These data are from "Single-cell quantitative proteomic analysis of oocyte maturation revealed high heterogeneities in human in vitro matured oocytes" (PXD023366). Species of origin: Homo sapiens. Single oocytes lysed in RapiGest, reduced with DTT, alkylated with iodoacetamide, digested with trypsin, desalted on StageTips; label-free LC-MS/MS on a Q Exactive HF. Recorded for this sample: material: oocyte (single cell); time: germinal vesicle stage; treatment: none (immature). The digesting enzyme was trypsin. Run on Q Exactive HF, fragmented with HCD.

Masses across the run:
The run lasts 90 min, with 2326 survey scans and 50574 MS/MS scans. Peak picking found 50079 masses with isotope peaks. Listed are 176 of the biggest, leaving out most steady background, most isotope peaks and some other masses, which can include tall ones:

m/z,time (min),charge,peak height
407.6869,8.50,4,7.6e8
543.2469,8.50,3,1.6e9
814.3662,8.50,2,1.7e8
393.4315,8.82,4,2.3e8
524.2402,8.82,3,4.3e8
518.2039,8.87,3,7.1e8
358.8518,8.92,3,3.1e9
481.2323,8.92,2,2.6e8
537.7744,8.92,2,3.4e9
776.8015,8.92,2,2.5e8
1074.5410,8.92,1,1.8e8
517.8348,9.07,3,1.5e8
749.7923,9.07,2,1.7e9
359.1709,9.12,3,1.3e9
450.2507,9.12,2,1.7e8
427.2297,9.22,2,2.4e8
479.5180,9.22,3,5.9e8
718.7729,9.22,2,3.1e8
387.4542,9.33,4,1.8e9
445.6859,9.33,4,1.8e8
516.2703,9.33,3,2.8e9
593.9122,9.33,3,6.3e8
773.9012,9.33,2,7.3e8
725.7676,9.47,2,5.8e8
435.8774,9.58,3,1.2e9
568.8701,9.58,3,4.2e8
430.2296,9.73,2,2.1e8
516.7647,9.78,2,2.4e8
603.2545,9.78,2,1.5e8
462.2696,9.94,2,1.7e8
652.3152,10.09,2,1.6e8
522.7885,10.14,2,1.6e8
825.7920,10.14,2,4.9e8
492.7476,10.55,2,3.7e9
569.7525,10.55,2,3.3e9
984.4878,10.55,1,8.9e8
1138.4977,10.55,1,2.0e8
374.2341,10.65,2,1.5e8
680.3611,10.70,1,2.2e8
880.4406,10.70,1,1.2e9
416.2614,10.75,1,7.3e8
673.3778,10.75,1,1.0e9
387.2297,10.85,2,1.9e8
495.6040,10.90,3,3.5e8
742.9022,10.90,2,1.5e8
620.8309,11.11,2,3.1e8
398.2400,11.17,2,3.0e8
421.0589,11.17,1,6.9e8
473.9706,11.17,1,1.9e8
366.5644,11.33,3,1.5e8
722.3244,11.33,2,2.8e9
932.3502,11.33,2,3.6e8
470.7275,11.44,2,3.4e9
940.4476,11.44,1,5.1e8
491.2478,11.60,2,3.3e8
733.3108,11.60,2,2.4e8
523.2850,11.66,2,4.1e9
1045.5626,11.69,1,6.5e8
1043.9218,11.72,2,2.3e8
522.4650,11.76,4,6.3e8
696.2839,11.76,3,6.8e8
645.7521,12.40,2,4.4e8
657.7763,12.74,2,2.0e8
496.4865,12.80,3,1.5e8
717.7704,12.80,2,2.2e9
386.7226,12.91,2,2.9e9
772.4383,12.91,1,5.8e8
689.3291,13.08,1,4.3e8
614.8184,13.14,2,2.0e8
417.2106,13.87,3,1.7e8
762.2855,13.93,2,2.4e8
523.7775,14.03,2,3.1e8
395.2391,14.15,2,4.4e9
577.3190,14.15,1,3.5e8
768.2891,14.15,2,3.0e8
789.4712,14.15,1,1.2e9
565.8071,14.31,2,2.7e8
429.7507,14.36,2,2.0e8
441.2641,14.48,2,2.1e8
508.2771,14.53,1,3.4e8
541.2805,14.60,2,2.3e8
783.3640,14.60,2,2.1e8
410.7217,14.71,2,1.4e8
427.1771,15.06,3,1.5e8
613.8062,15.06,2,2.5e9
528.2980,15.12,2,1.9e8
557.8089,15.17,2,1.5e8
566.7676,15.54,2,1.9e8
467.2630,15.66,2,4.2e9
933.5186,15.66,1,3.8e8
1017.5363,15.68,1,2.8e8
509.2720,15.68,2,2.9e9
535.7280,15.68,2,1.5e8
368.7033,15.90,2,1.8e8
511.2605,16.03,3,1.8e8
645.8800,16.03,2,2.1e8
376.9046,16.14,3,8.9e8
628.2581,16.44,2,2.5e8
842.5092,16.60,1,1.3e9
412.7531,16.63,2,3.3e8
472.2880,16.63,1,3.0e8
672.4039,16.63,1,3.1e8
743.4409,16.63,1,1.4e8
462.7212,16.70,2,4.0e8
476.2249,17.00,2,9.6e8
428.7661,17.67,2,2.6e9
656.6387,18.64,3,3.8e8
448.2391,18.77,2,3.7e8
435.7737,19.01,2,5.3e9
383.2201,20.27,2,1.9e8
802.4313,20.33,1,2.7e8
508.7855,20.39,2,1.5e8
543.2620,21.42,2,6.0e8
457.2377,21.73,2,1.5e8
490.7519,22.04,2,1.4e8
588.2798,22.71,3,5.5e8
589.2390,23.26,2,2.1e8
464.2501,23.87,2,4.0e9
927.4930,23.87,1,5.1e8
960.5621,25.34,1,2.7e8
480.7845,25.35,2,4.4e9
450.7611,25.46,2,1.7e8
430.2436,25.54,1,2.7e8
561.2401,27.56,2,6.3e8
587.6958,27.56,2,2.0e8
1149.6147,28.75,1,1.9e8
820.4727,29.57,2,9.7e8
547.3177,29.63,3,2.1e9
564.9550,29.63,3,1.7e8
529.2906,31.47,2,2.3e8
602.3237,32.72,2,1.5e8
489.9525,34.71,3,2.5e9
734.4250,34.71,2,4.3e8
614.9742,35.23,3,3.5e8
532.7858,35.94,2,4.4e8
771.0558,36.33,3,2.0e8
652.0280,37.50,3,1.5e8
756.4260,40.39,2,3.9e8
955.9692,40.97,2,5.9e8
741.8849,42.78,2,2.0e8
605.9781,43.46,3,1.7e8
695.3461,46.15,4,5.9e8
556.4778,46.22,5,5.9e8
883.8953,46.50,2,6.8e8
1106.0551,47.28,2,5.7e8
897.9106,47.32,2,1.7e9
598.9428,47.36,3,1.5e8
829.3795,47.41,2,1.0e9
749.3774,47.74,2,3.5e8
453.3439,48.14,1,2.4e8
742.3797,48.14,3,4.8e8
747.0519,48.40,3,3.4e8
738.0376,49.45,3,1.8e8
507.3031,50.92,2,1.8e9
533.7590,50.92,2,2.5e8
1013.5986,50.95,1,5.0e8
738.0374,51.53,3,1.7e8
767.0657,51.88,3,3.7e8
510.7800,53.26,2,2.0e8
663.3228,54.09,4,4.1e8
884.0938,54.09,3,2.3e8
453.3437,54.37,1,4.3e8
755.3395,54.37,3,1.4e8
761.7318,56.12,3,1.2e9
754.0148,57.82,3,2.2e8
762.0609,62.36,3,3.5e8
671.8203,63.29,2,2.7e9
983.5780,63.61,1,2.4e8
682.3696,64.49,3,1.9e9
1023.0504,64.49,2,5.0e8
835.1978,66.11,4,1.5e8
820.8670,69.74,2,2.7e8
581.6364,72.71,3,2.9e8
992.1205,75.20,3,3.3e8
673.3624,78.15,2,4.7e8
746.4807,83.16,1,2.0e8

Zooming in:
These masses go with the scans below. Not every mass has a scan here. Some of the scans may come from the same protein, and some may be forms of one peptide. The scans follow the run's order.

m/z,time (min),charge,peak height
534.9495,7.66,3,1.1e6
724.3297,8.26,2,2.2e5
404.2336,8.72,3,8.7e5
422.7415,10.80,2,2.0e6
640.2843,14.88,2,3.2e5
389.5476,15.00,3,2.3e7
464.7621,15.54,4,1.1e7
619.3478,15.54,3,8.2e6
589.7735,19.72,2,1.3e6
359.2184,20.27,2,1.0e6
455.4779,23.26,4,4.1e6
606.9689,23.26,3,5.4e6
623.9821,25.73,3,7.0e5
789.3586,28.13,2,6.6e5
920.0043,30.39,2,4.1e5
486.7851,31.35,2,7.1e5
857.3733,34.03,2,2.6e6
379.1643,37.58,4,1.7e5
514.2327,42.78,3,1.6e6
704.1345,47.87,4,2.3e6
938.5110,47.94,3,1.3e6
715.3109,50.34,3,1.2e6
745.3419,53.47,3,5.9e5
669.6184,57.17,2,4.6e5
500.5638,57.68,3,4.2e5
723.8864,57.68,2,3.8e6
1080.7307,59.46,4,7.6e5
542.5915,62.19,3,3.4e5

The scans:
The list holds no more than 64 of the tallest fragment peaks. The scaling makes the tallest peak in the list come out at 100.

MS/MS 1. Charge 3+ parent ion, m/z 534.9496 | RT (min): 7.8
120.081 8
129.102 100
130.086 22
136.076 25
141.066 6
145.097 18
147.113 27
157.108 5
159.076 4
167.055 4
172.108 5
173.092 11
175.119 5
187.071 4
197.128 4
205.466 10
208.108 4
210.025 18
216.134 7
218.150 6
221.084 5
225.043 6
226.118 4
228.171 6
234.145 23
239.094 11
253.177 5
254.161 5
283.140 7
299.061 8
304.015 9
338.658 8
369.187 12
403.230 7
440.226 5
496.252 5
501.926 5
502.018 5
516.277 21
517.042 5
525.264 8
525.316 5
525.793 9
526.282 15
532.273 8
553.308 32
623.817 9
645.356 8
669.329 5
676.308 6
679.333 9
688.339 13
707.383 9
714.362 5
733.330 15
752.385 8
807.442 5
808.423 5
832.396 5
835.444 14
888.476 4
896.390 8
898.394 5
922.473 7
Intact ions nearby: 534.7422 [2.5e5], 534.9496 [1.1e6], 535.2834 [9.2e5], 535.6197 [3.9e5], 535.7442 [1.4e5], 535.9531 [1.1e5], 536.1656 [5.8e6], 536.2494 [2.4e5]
Identified fragments: {"147.113": "y1 +K", "218.150": "y2 +A", "145.097": "y3(2+) +A", "403.230": "y5 +GG", "532.273": "y6 +E", "645.356": "y7 +L", "888.476": "y9 +DK", "623.817": "y12(2+) +TQE", "688.339": "y13(2+) +E", "752.385": "y14(2+) +K", "501.926": "y14(3+)", "228.171": "b2 +VK", "129.102": "y1-18", "130.086": "y1-17", "679.333": "y13-18(2+)"}
Ranking:
1. VKETQEDKLEGGAAK [confident, 99%]
Protein: Band 4.1-like protein 2 (EPB41L2, O43491)
Another precursor seems to contribute: RPDALPGQSK [z=2] - y2 234.145, b2 254.161, b3 369.187, b4 440.226, y5 516.277, b5 553.308, b7 707.383, b8 835.444, b9 922.473

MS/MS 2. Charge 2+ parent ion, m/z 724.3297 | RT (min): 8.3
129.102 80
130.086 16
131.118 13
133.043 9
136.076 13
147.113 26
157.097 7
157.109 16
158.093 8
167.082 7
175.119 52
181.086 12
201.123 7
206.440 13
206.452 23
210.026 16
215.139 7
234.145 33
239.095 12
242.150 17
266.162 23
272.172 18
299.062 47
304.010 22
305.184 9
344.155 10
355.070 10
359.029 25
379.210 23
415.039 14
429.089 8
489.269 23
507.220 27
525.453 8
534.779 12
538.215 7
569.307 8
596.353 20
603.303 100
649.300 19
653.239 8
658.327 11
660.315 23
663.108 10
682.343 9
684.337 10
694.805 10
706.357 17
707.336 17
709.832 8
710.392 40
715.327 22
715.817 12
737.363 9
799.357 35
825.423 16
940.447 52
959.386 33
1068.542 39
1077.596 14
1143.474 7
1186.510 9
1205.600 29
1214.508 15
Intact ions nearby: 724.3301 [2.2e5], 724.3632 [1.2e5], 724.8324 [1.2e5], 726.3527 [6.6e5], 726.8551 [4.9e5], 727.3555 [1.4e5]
Identified fragments: {"147.113": "y1 +K", "234.145": "y2 +S", "305.184": "y3 +A", "489.269": "y5 +PS", "649.300": "y6 +C[Carbamidomethyl]", "569.307": "b5", "684.337": "b6 +D", "799.357": "b7 +D", "959.386": "b8 +C[Carbamidomethyl]", "1143.474": "b10 +PS", "1214.508": "b11 +A", "129.102": "y1-18", "130.086": "y1-17", "1186.510": "a11", "715.327": "prec-18(2+)", "715.817": "prec-17(2+)", "133.043": "imm(C(cam))"}
Ranking:
1. RPISDDDC[Carbamidomethyl]PSASK [confident, 99%]
Protein: E3 ubiquitin-protein ligase UHRF2 (UHRF2, Q96PU4)

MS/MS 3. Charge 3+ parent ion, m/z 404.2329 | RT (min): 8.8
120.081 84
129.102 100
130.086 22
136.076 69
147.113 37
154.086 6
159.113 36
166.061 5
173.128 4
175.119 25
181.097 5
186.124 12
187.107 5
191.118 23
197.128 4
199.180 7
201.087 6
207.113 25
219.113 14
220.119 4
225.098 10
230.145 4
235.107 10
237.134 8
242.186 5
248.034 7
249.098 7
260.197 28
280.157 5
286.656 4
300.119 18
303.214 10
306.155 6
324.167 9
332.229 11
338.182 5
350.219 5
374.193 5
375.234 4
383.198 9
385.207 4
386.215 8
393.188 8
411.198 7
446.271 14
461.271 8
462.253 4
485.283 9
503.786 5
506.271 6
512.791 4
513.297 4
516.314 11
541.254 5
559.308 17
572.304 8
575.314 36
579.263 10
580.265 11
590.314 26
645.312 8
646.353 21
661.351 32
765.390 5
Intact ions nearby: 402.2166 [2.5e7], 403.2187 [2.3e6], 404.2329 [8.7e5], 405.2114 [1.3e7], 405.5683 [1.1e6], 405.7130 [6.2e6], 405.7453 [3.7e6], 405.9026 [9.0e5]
Identified fragments: {"147.113": "y1 +K", "260.197": "y2 +I", "462.253": "y4 +SD", "559.308": "y5 +P", "280.157": "y5(2+)", "512.791": "y9(2+)", "187.107": "b2 +SV", "324.167": "b3 +H", "411.198": "b4 +S", "129.102": "y1-18", "130.086": "y1-17", "242.186": "y2-18", "503.786": "y9-18(2+)", "306.155": "b3-18", "393.188": "b4-18", "506.271": "b5-18", "159.113": "a2", "300.119": "internal PSD", "338.182": "internal HSL", "513.297": "y9(2+)+i"}
Ranking:
1. SVHSLKPSDIK [confident, 99%]
Protein: Phospholipase B1, membrane-associated (PLB1, Q6P1J6)

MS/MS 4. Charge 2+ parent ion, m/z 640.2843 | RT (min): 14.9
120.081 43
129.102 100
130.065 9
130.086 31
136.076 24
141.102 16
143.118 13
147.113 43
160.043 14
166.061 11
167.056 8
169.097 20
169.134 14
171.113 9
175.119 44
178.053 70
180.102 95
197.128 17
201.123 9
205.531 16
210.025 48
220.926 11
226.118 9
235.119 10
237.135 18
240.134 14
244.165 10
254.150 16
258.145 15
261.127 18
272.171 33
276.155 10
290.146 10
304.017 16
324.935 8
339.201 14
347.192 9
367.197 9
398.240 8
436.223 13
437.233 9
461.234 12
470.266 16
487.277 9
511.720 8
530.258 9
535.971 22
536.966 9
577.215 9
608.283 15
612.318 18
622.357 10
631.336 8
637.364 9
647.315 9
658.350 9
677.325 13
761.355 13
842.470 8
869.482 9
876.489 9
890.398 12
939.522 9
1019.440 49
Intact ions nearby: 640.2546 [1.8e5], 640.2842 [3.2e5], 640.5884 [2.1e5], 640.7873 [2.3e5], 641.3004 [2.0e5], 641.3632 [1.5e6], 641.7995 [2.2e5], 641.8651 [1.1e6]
Identified fragments: {"147.113": "y1 +K", "276.155": "y2 +E", "347.192": "y3 +A", "461.234": "y4 +N", "647.315": "y5 +W", "761.355": "y6 +N", "890.398": "y7 +E", "1019.440": "y8 +E", "261.127": "b2 +LM[Oxidation]", "129.102": "y1-18", "130.086": "y1-17", "258.145": "y2-18", "197.128": "b2-64", "608.283": "prec-64(2+)"}
Ranking:
1. LM[Oxidation]EENWNAEK [confident, 99%]
Protein: Zona pellucida sperm-binding protein 3 (ZP3, P21754)

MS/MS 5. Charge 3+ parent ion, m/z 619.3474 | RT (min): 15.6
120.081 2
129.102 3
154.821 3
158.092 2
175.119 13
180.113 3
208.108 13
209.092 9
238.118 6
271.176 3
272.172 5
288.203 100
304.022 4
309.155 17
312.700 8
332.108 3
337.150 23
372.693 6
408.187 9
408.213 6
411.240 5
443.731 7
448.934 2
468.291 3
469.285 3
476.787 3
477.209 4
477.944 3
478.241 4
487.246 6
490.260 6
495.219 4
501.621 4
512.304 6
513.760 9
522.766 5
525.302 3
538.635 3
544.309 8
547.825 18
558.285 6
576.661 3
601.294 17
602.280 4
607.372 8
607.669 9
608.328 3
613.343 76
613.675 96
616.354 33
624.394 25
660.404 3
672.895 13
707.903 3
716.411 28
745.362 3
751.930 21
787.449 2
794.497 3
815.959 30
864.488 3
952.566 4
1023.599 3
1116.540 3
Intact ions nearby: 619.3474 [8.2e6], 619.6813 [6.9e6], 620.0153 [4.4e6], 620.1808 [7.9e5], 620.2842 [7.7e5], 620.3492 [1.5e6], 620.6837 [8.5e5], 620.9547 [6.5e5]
Identified fragments: {"175.119": "y1 +R", "272.172": "y2 +P", "624.394": "y5 +PVR", "312.700": "y5(2+)", "794.497": "y7 +AV", "952.566": "y9 +SA", "476.787": "y9(2+)", "1023.599": "y10 +A", "512.304": "y10(2+)", "547.825": "y11(2+) +A", "616.354": "y12(2+) +H", "672.895": "y13(2+) +L", "716.411": "y14(2+) +S", "751.930": "y15(2+) +A", "787.449": "y16(2+) +A", "525.302": "y16(3+)", "815.959": "y17(2+) +G", "544.309": "y17(3+)", "864.488": "y18(2+) +P", "576.661": "y18(3+)", "158.092": "y1-17", "607.372": "y5-17", "707.903": "y14-17(2+)", "208.108": "b2-18", "209.092": "b2-17", "337.150": "b4-17", "408.187": "b5-17", "495.219": "b6-17", "745.362": "b8-17", "372.693": "b8-18(2+)", "408.213": "b9-18(2+)", "443.731": "b10-18(2+)", "487.246": "b11-18(2+)", "522.766": "b12-18(2+)", "1116.540": "b13-17", "558.285": "b13-18(2+)", "613.343": "prec-18(3+)", "613.675": "prec-17(3+)"}
Ranking:
1. QPGAASLHAASAAVPVRPR [confident, 99%]
Protein: Cyclin-I2 (CCNI2, Q6ZMN8)

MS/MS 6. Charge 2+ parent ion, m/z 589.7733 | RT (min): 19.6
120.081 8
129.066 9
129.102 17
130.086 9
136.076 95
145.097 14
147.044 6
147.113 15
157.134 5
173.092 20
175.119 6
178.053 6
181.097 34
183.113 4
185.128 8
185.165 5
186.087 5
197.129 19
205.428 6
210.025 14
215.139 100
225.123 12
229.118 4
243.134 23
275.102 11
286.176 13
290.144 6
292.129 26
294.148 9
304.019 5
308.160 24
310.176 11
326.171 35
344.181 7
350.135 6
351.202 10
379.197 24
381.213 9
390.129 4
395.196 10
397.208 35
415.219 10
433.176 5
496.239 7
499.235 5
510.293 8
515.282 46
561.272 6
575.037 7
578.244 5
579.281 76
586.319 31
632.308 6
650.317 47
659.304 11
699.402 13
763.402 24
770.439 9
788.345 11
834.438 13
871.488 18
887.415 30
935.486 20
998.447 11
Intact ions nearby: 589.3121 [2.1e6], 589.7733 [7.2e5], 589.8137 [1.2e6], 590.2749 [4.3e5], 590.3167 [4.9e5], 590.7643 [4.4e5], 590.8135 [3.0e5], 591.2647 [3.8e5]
Identified fragments: {"147.113": "y1 +K", "310.176": "y2 +Y", "381.213": "y3 +A", "496.239": "y4 +D", "659.304": "y5 +Y", "788.345": "y6 +E", "887.415": "y7 +V", "292.129": "b2 +YQ", "129.102": "y1-18", "130.086": "y1-17", "998.447": "y8-17", "499.235": "y8-18(2+)", "275.102": "b2-17", "350.135": "internal YDA", "136.076": "imm(Y)"}
Ranking:
1. YQVEYDAYK [confident, 99%]
Protein: Transmembrane protein 11, mitochondrial (TMEM11, P17152)
Another precursor seems to contribute: EITALAPSTM[Oxidation]K [z=2] - b2 243.134, y2 294.148, b3 344.181, y3 395.196, b4 415.219, y5 579.281, y6 650.317, y7 763.402, y8 834.438, y9 935.486

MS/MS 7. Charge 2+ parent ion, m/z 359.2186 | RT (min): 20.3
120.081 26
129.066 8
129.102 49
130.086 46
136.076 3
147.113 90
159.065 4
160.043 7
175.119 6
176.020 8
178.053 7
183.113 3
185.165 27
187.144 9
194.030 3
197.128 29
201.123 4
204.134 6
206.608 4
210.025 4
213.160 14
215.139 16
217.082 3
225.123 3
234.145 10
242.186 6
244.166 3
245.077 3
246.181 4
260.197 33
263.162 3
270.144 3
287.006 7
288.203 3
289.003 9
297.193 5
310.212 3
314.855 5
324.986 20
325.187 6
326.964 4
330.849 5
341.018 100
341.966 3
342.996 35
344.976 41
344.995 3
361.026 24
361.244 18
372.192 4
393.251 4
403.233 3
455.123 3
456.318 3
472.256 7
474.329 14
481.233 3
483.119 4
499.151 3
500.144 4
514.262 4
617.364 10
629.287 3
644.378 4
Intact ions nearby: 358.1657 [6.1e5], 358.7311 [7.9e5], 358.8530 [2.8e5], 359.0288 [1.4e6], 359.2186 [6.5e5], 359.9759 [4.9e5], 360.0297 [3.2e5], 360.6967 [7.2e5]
Identified fragments: none made
Ranking: unknown

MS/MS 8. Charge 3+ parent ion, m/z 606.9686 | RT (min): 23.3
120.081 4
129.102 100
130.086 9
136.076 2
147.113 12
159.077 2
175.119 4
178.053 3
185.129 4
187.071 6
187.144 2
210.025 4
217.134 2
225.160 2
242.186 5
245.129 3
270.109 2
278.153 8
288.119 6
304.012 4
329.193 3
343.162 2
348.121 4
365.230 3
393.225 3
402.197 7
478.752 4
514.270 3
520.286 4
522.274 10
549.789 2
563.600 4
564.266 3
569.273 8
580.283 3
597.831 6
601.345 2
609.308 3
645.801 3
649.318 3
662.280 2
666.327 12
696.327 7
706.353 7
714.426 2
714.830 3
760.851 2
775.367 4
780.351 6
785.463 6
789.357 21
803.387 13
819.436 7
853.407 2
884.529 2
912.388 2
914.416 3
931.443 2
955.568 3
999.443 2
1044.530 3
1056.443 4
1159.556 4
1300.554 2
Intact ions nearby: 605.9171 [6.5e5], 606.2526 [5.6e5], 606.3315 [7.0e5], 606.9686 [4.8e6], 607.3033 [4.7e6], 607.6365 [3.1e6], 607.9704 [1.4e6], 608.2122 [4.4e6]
Identified fragments: {"147.113": "y1 +K", "278.153": "y2 +M", "522.274": "y4 +PF", "609.308": "y5 +S", "666.327": "y6 +G", "803.387": "y7 +H", "402.197": "y7(2+)", "931.443": "y8 +Q", "1044.530": "y9 +L", "1159.556": "y10 +D", "580.283": "y10(2+)", "645.801": "y11(2+) +M", "696.327": "y12(2+) +T", "760.851": "y13(2+) +E", "789.357": "y14(2+) +G", "853.407": "y15(2+) +K", "569.273": "y15(3+)", "242.186": "b2 +LK", "775.367": "b7", "649.318": "b12(2+)", "129.102": "y1-18", "130.086": "y1-17", "914.416": "y8-17", "780.351": "y14-18(2+)", "225.160": "b2-17", "270.109": "internal GET-18", "288.119": "internal GET", "348.121": "internal TMD", "120.081": "imm(F)"}
Ranking:
1. LKGETMDLQHGSPFMK [confident, 99%]
Protein: L-lactate dehydrogenase A-like 6A (LDHAL6A, Q6ZMR3)

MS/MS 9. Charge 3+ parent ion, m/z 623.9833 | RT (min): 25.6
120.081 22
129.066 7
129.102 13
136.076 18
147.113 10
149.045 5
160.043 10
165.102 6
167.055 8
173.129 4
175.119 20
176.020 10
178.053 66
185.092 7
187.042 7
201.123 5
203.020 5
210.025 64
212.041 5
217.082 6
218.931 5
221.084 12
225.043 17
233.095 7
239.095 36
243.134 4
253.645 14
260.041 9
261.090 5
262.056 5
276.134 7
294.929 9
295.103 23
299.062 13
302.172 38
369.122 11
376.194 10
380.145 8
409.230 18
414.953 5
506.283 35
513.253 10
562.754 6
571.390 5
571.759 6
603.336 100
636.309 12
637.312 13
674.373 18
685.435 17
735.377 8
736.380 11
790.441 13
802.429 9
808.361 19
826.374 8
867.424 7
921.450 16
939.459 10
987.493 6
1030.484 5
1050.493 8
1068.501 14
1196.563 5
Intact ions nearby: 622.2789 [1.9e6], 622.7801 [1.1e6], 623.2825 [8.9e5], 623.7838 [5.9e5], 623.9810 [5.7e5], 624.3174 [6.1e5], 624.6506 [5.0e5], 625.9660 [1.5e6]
Identified fragments: {"175.119": "y1 +R", "409.230": "y3 +PH", "506.283": "y4 +P", "253.645": "y4(2+)", "603.336": "y5 +P", "302.172": "y5(2+)", "674.373": "y6 +A", "802.429": "y7 +Q", "261.090": "b2 +EM", "826.374": "b7", "939.459": "b8 +L", "1068.501": "b9 +E", "1196.563": "b10 +Q", "808.361": "b7-18", "921.450": "b8-18", "1050.493": "b9-18", "233.095": "a2"}
Ranking:
1. EMLSHLDLEQAPPPHR [confident, 99%]
Protein: Myocilin opposite strand protein (MYOCOS, A0A1B0GUC4)

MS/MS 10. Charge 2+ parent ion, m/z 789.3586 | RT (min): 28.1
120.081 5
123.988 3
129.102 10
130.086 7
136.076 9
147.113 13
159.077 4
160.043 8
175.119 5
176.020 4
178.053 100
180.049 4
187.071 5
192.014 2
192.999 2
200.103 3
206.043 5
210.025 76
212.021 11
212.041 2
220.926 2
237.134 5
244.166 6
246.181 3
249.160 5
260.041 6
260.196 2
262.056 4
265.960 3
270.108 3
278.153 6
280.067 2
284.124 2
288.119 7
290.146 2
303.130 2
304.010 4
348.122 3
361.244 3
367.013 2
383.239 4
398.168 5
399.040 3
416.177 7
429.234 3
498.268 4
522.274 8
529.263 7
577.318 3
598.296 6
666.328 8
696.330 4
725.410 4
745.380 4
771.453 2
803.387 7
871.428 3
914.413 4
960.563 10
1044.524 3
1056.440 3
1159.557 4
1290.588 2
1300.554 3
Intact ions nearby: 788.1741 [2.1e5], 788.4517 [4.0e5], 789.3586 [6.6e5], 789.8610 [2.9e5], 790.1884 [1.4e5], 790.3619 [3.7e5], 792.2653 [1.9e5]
Against scan 8, the neutral mass is about 241.18 Da lighter. Shared peaks include scan 8's y1, y2, y4, y6, y7, y9, y10 and y12(2+).
Identified fragments: {"147.113": "y1 +K", "278.153": "y2 +M", "522.274": "y4 +PF", "666.328": "y6 +GS", "803.387": "y7 +H", "1044.524": "y9 +LQ", "1159.557": "y10 +D", "1290.588": "y11 +M", "696.330": "y12(2+) +T", "187.071": "b2 +GE", "288.119": "b3 +T", "1056.440": "b10", "1300.554": "b12 +PF", "129.102": "y1-18", "130.086": "y1-17", "914.413": "y8-17", "270.108": "b3-18", "159.077": "a2", "348.122": "internal TMD", "120.081": "imm(F)"}
Ranking:
1. GETMDLQHGSPFMK [confident, 99%]
Protein: L-lactate dehydrogenase A-like 6A (LDHAL6A, Q6ZMR3)

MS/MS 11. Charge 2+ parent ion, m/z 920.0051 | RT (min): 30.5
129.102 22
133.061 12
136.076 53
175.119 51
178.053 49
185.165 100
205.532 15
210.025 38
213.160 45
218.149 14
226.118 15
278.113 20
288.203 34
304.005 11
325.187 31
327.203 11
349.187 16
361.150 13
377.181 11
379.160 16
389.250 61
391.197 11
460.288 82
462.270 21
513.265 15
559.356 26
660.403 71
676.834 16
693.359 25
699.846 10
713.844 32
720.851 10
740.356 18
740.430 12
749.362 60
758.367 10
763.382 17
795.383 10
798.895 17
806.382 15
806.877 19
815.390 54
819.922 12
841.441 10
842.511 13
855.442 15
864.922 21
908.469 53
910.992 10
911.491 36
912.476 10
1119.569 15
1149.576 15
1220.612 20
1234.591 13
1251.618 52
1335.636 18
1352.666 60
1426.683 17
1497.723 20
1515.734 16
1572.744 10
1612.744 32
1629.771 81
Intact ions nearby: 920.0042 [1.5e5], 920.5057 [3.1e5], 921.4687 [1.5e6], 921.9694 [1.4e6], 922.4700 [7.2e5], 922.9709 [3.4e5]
Identified fragments: {"175.119": "y1 +R", "910.992": "prec-18(2+)", "911.491": "prec-17(2+)"}
Ranking:
1. [Gln->pyro-Glu]-QPGAASLHAASAAVPVRPR [possible, 60%]
Protein: Cyclin-I2 (CCNI2, Q6ZMN8), if the peptide is right

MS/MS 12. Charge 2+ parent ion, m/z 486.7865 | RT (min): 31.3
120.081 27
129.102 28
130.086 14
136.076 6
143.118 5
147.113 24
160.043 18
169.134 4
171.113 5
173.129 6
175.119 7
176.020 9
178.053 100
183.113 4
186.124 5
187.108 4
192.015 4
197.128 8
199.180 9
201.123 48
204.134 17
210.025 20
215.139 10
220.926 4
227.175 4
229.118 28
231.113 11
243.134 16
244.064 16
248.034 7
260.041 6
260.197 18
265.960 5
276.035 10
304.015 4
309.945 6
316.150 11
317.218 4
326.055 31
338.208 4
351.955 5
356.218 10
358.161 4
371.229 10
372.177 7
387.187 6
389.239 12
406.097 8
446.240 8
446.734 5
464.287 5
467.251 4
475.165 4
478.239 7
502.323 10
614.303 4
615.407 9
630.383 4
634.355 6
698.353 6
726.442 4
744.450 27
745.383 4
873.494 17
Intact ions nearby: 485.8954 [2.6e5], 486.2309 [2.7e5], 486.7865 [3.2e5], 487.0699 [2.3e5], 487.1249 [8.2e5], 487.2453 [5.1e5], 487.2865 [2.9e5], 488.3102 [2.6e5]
Identified fragments: {"147.113": "y1 +K", "260.197": "y2 +I", "389.239": "y3 +E", "502.323": "y4 +I", "615.407": "y5 +L", "744.450": "y6 +E", "873.494": "y7 +E", "229.118": "b2 +VE", "358.161": "b3 +E", "129.102": "y1-18", "130.086": "y1-17", "371.229": "y3-18", "726.442": "y6-18", "201.123": "a2", "338.208": "internal ELI-18", "356.218": "internal ELI", "372.177": "internal EEL"}
Ranking:
1. VEELIEIK [confident, 99%]
Protein: Glomulin (GLMN, Q92990)

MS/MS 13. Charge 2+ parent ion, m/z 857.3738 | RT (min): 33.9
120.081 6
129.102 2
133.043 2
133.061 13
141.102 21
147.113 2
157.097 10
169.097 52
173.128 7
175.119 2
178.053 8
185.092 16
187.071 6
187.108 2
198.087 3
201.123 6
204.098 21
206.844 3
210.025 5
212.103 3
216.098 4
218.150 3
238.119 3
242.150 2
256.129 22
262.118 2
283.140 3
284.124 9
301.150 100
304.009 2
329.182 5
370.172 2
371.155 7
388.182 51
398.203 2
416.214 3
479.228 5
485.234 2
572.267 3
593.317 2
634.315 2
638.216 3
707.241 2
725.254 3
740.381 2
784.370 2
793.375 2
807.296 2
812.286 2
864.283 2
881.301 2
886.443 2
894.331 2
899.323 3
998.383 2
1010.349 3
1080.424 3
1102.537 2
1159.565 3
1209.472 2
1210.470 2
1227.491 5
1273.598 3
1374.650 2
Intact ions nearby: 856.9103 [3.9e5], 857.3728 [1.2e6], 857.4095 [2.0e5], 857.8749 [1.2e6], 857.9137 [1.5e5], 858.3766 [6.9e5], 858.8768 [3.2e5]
Identified fragments: {"133.061": "y1 +N", "204.098": "y2 +A", "301.150": "y3 +P", "388.182": "y4 +S", "634.315": "y6 +FV", "201.123": "b2 +SL", "329.182": "b3 +Q", "416.214": "b4 +S", "1080.424": "b10", "1227.491": "b11 +F", "187.071": "y2-17", "283.140": "y3-18", "284.124": "y3-17", "370.172": "y4-18", "371.155": "y4-17", "398.203": "b4-18", "485.234": "b5-18", "572.267": "b6-18", "1209.472": "b11-18", "1210.470": "b11-17", "173.128": "a2", "141.102": "internal PA-28", "157.097": "internal SP-28", "169.097": "internal PA", "185.092": "internal SP", "187.108": "internal VS", "198.087": "internal QS-18", "216.098": "internal QS", "238.119": "internal SPA-18", "242.150": "internal LQ", "256.129": "internal SPA", "262.118": "internal NF", "120.081": "imm(F)", "133.043": "imm(C(cam))"}
Ranking:
1. SLQSSSC[Carbamidomethyl]TDNFVSPAN [confident, 99%]
Protein: Cyclin-I2 (CCNI2, Q6ZMN8)

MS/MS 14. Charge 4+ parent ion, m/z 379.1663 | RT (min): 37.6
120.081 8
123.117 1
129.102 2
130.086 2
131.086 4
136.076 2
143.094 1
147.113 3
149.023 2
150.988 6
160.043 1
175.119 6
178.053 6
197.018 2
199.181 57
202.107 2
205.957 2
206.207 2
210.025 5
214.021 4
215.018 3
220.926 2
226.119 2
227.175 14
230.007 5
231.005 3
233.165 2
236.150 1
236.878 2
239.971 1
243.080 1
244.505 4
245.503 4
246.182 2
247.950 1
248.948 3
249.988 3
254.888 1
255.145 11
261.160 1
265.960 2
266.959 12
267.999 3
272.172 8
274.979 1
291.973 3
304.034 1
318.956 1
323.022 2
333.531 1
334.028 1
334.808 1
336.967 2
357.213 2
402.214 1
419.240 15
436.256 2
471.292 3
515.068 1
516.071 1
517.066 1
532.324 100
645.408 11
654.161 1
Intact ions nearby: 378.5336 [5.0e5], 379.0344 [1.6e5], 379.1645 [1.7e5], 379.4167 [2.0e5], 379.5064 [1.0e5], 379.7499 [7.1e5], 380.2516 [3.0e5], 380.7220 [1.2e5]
Identified fragments: {"147.113": "y1 +K", "246.182": "y2 +V", "471.292": "y4 +PQ", "236.150": "y4(2+)", "654.161": "b5", "129.102": "y1-18", "130.086": "y1-17", "357.213": "y3-17", "120.081": "imm(F)"}
Ranking:
1. VNEEEEFIPQVK + an iron(III) ion in place of three protons (+52.911 Da) (site open) [unlikely, 30%]
Protein: Cyclin-I2 (CCNI2, Q6ZMN8), if the peptide is right

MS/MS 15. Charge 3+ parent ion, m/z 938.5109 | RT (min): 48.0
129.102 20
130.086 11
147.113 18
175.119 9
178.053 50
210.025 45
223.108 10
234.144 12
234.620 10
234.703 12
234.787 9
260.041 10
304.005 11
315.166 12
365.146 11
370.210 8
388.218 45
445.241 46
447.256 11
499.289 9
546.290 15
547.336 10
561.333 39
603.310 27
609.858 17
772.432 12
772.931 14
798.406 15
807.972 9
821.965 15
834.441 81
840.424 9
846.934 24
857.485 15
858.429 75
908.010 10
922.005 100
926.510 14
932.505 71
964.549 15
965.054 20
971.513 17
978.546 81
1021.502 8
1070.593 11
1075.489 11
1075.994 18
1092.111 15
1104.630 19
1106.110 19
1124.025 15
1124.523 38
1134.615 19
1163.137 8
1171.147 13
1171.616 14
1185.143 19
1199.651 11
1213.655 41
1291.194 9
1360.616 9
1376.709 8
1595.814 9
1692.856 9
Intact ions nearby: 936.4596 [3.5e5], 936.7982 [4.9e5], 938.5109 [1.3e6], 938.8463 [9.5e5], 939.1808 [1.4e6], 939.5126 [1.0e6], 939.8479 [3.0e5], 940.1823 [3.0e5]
Identified fragments: {"147.113": "y1 +K", "234.144": "y2 +S", "388.218": "y4 +PG", "445.241": "y5 +G", "546.290": "y6 +T", "603.310": "y7 +G", "858.429": "y10 +PSA", "971.513": "y11 +I", "1595.814": "y17", "798.406": "y17(2+)", "1692.856": "y18 +P", "846.934": "y18(2+)", "561.333": "b10(2+)", "609.858": "b11(2+) +P", "772.432": "b14(2+) +PPM", "821.965": "b15(2+) +V", "857.485": "b16(2+) +A", "922.005": "b17(2+) +E", "978.546": "b18(2+) +I", "1070.593": "b20(2+) +PS", "1106.110": "b21(2+) +A", "1134.615": "b22(2+) +G", "1185.143": "b23(2+) +T", "1213.655": "b24(2+) +G", "129.102": "y1-18", "130.086": "y1-17", "370.210": "y4-18", "840.424": "y10-18", "1104.630": "b10-17", "932.505": "prec-18(3+)", "772.931": "b14(2+)+i"}
Ranking:
1. RFIPRPPSVAPPPMVAEIPSAGTGPGSK [confident, 99%]
Protein: Y-box-binding protein 2 (YBX2, Q9Y2T7)

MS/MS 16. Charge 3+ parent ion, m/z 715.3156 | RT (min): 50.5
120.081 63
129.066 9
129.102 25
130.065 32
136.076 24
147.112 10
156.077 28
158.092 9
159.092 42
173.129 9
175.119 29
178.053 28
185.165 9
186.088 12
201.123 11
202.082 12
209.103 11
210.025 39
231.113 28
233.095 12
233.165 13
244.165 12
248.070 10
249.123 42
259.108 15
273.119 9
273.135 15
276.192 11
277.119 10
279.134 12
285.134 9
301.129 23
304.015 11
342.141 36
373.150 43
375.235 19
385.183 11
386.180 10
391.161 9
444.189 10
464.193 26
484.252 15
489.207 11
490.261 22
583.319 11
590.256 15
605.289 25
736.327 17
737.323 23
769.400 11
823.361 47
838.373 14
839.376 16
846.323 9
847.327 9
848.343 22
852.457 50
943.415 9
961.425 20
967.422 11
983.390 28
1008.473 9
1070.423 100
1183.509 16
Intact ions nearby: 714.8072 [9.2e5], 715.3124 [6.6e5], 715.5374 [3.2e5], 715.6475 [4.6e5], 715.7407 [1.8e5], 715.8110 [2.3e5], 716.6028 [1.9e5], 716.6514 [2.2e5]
Identified fragments: {"175.119": "y1 +R", "375.235": "y3 +TV", "490.261": "y4 +D", "605.289": "y5 +D", "736.327": "y6 +M", "823.361": "y7 +S", "983.390": "y8 +C[Carbamidomethyl]", "1070.423": "y9 +S", "1183.509": "y10 +I", "233.095": "b2 +MT", "848.343": "b8", "961.425": "b9 +L", "158.092": "y1-17", "943.415": "b9-18", "273.119": "internal SGQ"}
Ranking:
1. MTVDESGQLISC[Carbamidomethyl]SMDDTVR [confident, 99%]
Protein: WD repeat-containing protein 1 (WDR1, O75083)

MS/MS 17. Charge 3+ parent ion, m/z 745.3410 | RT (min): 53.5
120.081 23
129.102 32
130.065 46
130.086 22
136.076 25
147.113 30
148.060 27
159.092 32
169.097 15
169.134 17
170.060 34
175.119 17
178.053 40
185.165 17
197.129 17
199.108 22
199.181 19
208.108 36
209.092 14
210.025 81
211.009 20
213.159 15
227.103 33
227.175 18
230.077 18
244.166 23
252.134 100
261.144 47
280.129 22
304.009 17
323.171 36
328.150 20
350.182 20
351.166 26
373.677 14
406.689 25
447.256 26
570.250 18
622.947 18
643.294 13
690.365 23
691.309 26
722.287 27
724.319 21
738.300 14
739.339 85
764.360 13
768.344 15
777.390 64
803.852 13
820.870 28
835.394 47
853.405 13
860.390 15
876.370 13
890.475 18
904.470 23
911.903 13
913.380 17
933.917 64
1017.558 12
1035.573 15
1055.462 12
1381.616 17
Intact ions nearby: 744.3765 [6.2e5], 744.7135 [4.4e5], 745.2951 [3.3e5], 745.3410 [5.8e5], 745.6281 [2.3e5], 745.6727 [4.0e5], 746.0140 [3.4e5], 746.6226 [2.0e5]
Identified fragments: {"148.060": "y1 +E", "261.144": "y2 +L", "1381.616": "y13", "853.405": "b9", "208.108": "b2-18", "209.092": "b2-17", "280.129": "b3-17", "350.182": "b4-18", "351.166": "b4-17", "764.360": "b8-18", "835.394": "b9-18", "739.339": "prec-18(3+)", "328.150": "internal PET"}
Ranking:
1. QPAAPETSAPVNSGDPTTTILE plus a calcium ion in place of two protons (+37.947 Da), site not determined [possible, 40%]
Protein: Y-box-binding protein 2 (YBX2, Q9Y2T7), if the peptide is right

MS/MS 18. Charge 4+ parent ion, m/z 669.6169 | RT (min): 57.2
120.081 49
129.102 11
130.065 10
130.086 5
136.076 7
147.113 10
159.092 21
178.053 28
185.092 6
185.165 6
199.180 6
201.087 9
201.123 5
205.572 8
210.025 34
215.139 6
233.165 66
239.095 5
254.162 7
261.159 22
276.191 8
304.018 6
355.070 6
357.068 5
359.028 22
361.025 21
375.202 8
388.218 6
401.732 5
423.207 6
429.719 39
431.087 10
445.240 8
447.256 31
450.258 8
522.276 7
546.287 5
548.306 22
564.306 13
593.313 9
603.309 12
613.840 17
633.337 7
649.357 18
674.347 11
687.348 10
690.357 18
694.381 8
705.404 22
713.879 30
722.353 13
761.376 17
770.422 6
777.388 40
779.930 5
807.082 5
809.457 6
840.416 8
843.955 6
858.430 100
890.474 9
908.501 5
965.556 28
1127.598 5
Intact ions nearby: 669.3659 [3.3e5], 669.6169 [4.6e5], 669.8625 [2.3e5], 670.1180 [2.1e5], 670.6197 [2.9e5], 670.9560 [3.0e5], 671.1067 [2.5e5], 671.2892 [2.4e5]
Identified fragments: {"147.113": "y1 +K", "388.218": "y4 +PGS", "445.240": "y5 +G", "546.287": "y6 +T", "603.309": "y7 +G", "674.347": "y8 +A", "761.376": "y9 +S", "858.430": "y10 +P", "429.719": "y10(2+)", "261.159": "b2 +FI", "965.556": "b9", "908.501": "b17(2+)", "129.102": "y1-18", "130.086": "y1-17", "840.416": "y10-18", "233.165": "a2", "185.092": "internal PS", "201.087": "internal AE", "254.162": "internal PR", "120.081": "imm(F)"}
Ranking:
1. FIPRPPSVAPPPM[Oxidation]VAEIPSAGTGPGSK isolated at M+2 [probable, 90%]
Protein: Y-box-binding protein 2 (YBX2, Q9Y2T7)

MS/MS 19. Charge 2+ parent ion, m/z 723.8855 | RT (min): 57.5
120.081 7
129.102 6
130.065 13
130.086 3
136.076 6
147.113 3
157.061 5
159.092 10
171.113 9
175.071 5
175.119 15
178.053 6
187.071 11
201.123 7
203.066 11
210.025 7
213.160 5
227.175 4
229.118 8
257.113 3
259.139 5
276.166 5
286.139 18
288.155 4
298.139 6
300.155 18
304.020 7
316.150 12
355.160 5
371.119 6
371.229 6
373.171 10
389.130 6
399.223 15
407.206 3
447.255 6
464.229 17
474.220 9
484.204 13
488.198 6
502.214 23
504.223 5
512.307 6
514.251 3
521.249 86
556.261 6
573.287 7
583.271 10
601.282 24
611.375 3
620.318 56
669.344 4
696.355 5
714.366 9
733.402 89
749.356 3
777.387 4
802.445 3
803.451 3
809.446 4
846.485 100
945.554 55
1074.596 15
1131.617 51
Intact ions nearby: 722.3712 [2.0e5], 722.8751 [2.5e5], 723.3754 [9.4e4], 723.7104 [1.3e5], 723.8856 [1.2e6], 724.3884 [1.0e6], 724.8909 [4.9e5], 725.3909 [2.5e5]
Identified fragments: {"175.119": "y1 +R", "276.166": "y2 +T", "407.206": "y3 +M", "464.229": "y4 +G", "521.249": "y5 +G", "620.318": "y6 +V", "733.402": "y7 +L", "846.485": "y8 +I", "945.554": "y9 +V", "1074.596": "y10 +E", "1131.617": "y11 +G", "203.066": "b2 +SD", "316.150": "b3 +I", "373.171": "b4 +G", "502.214": "b5 +E", "601.282": "b6 +V", "714.366": "b7 +I", "259.139": "y2-17", "504.223": "y5-17", "298.139": "b3-18", "355.160": "b4-18", "484.204": "b5-18", "583.271": "b6-18", "696.355": "b7-18", "809.446": "b8-18", "175.071": "a2", "288.155": "a3", "474.220": "a5", "573.287": "a6", "171.113": "internal IG", "187.071": "internal GE", "201.123": "internal DI-28", "213.160": "internal VI", "227.175": "internal IL", "229.118": "internal DI", "286.139": "internal DIG", "300.155": "internal IGE", "399.223": "internal IGEV"}
Ranking:
1. SDIGEVILVGGMTR [confident, 99%]
Protein: Stress-70 protein, mitochondrial (HSPA9, P38646)

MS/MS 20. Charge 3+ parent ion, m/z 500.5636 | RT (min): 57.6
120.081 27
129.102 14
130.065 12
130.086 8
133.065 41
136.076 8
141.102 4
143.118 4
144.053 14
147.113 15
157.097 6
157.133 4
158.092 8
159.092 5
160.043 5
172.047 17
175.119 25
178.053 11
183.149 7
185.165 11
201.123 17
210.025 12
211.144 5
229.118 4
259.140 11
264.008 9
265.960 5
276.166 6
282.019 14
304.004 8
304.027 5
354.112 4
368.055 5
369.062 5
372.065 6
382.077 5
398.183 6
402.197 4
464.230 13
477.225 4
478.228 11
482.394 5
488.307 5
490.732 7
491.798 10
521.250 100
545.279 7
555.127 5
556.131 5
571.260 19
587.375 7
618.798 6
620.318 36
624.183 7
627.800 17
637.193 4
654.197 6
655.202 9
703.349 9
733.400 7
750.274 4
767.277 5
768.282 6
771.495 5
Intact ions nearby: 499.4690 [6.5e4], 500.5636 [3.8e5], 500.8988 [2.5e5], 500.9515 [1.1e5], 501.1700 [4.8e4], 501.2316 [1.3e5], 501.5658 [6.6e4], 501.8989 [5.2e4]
Compared with scan 19, this peptide measures about 52.91 Da heavier. Shared peaks include scan 19's y1, y2, y4, y5, y6 and y7. Moved by the same mass: that scan's b3 to 369.062, b5 to 555.127, b6 to 654.197, b7 to 767.277.
Identified fragments: {"175.119": "y1 +R", "276.166": "y2 +T", "464.230": "y4 +GM", "521.250": "y5 +G", "620.318": "y6 +V", "733.400": "y7 +L", "369.062": "b3 +SD[Cation:Fe]I", "555.127": "b5 +GE", "654.197": "b6 +V", "767.277": "b7 +I", "158.092": "y1-17", "259.140": "y2-17"}
Ranking:
1. SDIGEVILVGGMTR with an iron(III) ion in place of three protons (+52.911 Da); the site is not settled [probable, 90%]
Protein: Stress-70 protein, mitochondrial (HSPA9, P38646)

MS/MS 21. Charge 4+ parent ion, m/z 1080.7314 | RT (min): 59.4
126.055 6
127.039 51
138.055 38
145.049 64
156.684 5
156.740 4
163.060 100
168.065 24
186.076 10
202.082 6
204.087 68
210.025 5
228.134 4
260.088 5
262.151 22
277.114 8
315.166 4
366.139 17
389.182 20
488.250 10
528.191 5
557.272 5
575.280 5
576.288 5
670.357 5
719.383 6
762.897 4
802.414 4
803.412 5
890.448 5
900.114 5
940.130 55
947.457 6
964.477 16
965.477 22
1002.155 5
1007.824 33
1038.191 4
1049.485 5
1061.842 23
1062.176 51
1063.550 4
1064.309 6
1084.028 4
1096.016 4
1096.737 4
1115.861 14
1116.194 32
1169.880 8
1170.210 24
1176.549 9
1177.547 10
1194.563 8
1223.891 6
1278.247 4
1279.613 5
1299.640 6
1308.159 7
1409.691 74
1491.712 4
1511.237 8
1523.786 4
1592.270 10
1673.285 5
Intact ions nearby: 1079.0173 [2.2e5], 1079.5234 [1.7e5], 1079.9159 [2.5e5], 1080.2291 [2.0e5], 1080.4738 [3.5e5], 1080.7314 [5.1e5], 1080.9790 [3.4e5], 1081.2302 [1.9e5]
Identified fragments: none made
Ranking: unknown

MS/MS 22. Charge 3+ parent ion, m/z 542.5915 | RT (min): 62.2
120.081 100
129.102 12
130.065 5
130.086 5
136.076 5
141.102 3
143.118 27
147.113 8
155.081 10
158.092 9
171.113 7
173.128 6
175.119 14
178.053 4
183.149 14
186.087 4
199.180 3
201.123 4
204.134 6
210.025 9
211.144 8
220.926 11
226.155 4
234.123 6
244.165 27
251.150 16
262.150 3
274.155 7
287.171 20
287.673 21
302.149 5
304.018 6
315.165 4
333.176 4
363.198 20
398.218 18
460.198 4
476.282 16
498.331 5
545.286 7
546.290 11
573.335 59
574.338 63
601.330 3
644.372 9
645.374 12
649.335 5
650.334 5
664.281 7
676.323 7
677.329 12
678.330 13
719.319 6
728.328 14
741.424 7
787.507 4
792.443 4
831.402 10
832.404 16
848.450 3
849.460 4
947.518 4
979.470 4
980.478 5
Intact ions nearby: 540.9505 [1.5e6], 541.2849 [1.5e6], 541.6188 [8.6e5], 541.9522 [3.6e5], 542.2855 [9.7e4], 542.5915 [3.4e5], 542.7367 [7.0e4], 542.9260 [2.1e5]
Identified fragments: {"147.113": "y1 +K", "204.134": "y2 +G", "333.176": "y3 +E", "728.328": "y13(2+)", "171.113": "b2 +GL", "129.102": "y1-18", "130.086": "y1-17", "315.165": "y3-18", "719.319": "y13-18(2+)", "143.118": "a2"}
Ranking:
1. GLSDELVLVDVDEGK plus a calcium ion in place of two protons (+37.947 Da), site not determined [unlikely, 35%]
Protein: L-lactate dehydrogenase A-like 6A (LDHAL6A, Q6ZMR3), if the peptide is right

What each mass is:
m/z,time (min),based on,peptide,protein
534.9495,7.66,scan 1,VKETQEDKLEGGAAK,EPB41L2
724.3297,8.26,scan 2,RPISDDDC[Carbamidomethyl]PSASK,UHRF2
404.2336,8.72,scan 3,SVHSLKPSDIK,PLB1
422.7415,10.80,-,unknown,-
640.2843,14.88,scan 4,LM[Oxidation]EENWNAEK,ZP3
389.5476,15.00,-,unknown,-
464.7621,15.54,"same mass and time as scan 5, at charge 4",QPGAASLHAASAAVPVRPR,CCNI2
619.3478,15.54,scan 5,QPGAASLHAASAAVPVRPR,CCNI2
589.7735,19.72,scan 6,YQVEYDAYK,TMEM11
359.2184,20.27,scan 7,unknown,-
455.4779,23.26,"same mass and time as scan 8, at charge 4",LKGETMDLQHGSPFMK,LDHAL6A
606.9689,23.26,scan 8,LKGETMDLQHGSPFMK,LDHAL6A
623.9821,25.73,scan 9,EMLSHLDLEQAPPPHR,MYOCOS
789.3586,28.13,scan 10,GETMDLQHGSPFMK,LDHAL6A
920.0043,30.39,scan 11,[Gln->pyro-Glu]-QPGAASLHAASAAVPVRPR (uncertain),"CCNI2, if the peptide is right"
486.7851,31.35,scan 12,VEELIEIK,GLMN
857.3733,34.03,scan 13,SLQSSSC[Carbamidomethyl]TDNFVSPAN,CCNI2
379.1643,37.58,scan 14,VNEEEEFIPQVK with an iron(III) ion in place of three protons (+52.911 Da) (unlocalised) (only a guess),"CCNI2, if the peptide is right"
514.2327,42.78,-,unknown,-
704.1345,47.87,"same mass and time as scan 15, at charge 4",RFIPRPPSVAPPPMVAEIPSAGTGPGSK,YBX2
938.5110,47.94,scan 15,RFIPRPPSVAPPPMVAEIPSAGTGPGSK,YBX2
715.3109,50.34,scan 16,MTVDESGQLISC[Carbamidomethyl]SMDDTVR,WDR1
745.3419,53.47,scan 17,"QPAAPETSAPVNSGDPTTTILE and a calcium ion in place of two protons (+37.947 Da), position not fixed by the fragments (only a guess)","YBX2, if the peptide is right"
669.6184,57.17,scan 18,FIPRPPSVAPPPM[Oxidation]VAEIPSAGTGPGSK isolated at M+2,YBX2
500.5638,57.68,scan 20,"SDIGEVILVGGMTR and an iron(III) ion in place of three protons (+52.911 Da), position not fixed by the fragments",HSPA9
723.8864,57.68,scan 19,SDIGEVILVGGMTR,HSPA9
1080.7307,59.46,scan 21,unknown,-
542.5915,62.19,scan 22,"GLSDELVLVDVDEGK plus a calcium ion in place of two protons (+37.947 Da), site not determined (only a guess)","LDHAL6A, if the peptide is right"

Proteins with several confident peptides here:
- Scans 5 and 13: 2 peptides of Cyclin-I2 (CCNI2, Q6ZMN8). These scans cover residues 61-79 and 354-369 of its 369 residues. Scans 11 and 14 may belong here too.
- Scans 8 and 10: 2 peptides of L-lactate dehydrogenase A-like 6A (LDHAL6A, Q6ZMR3). These scans cover residues 58-73 of its 332 residues. Scan 22 may belong here too.
- Scans 15 and 18: 2 peptides of Y-box-binding protein 2 (YBX2, Q9Y2T7). These scans cover residues 182-209 of its 364 residues. Scan 17 may belong here too.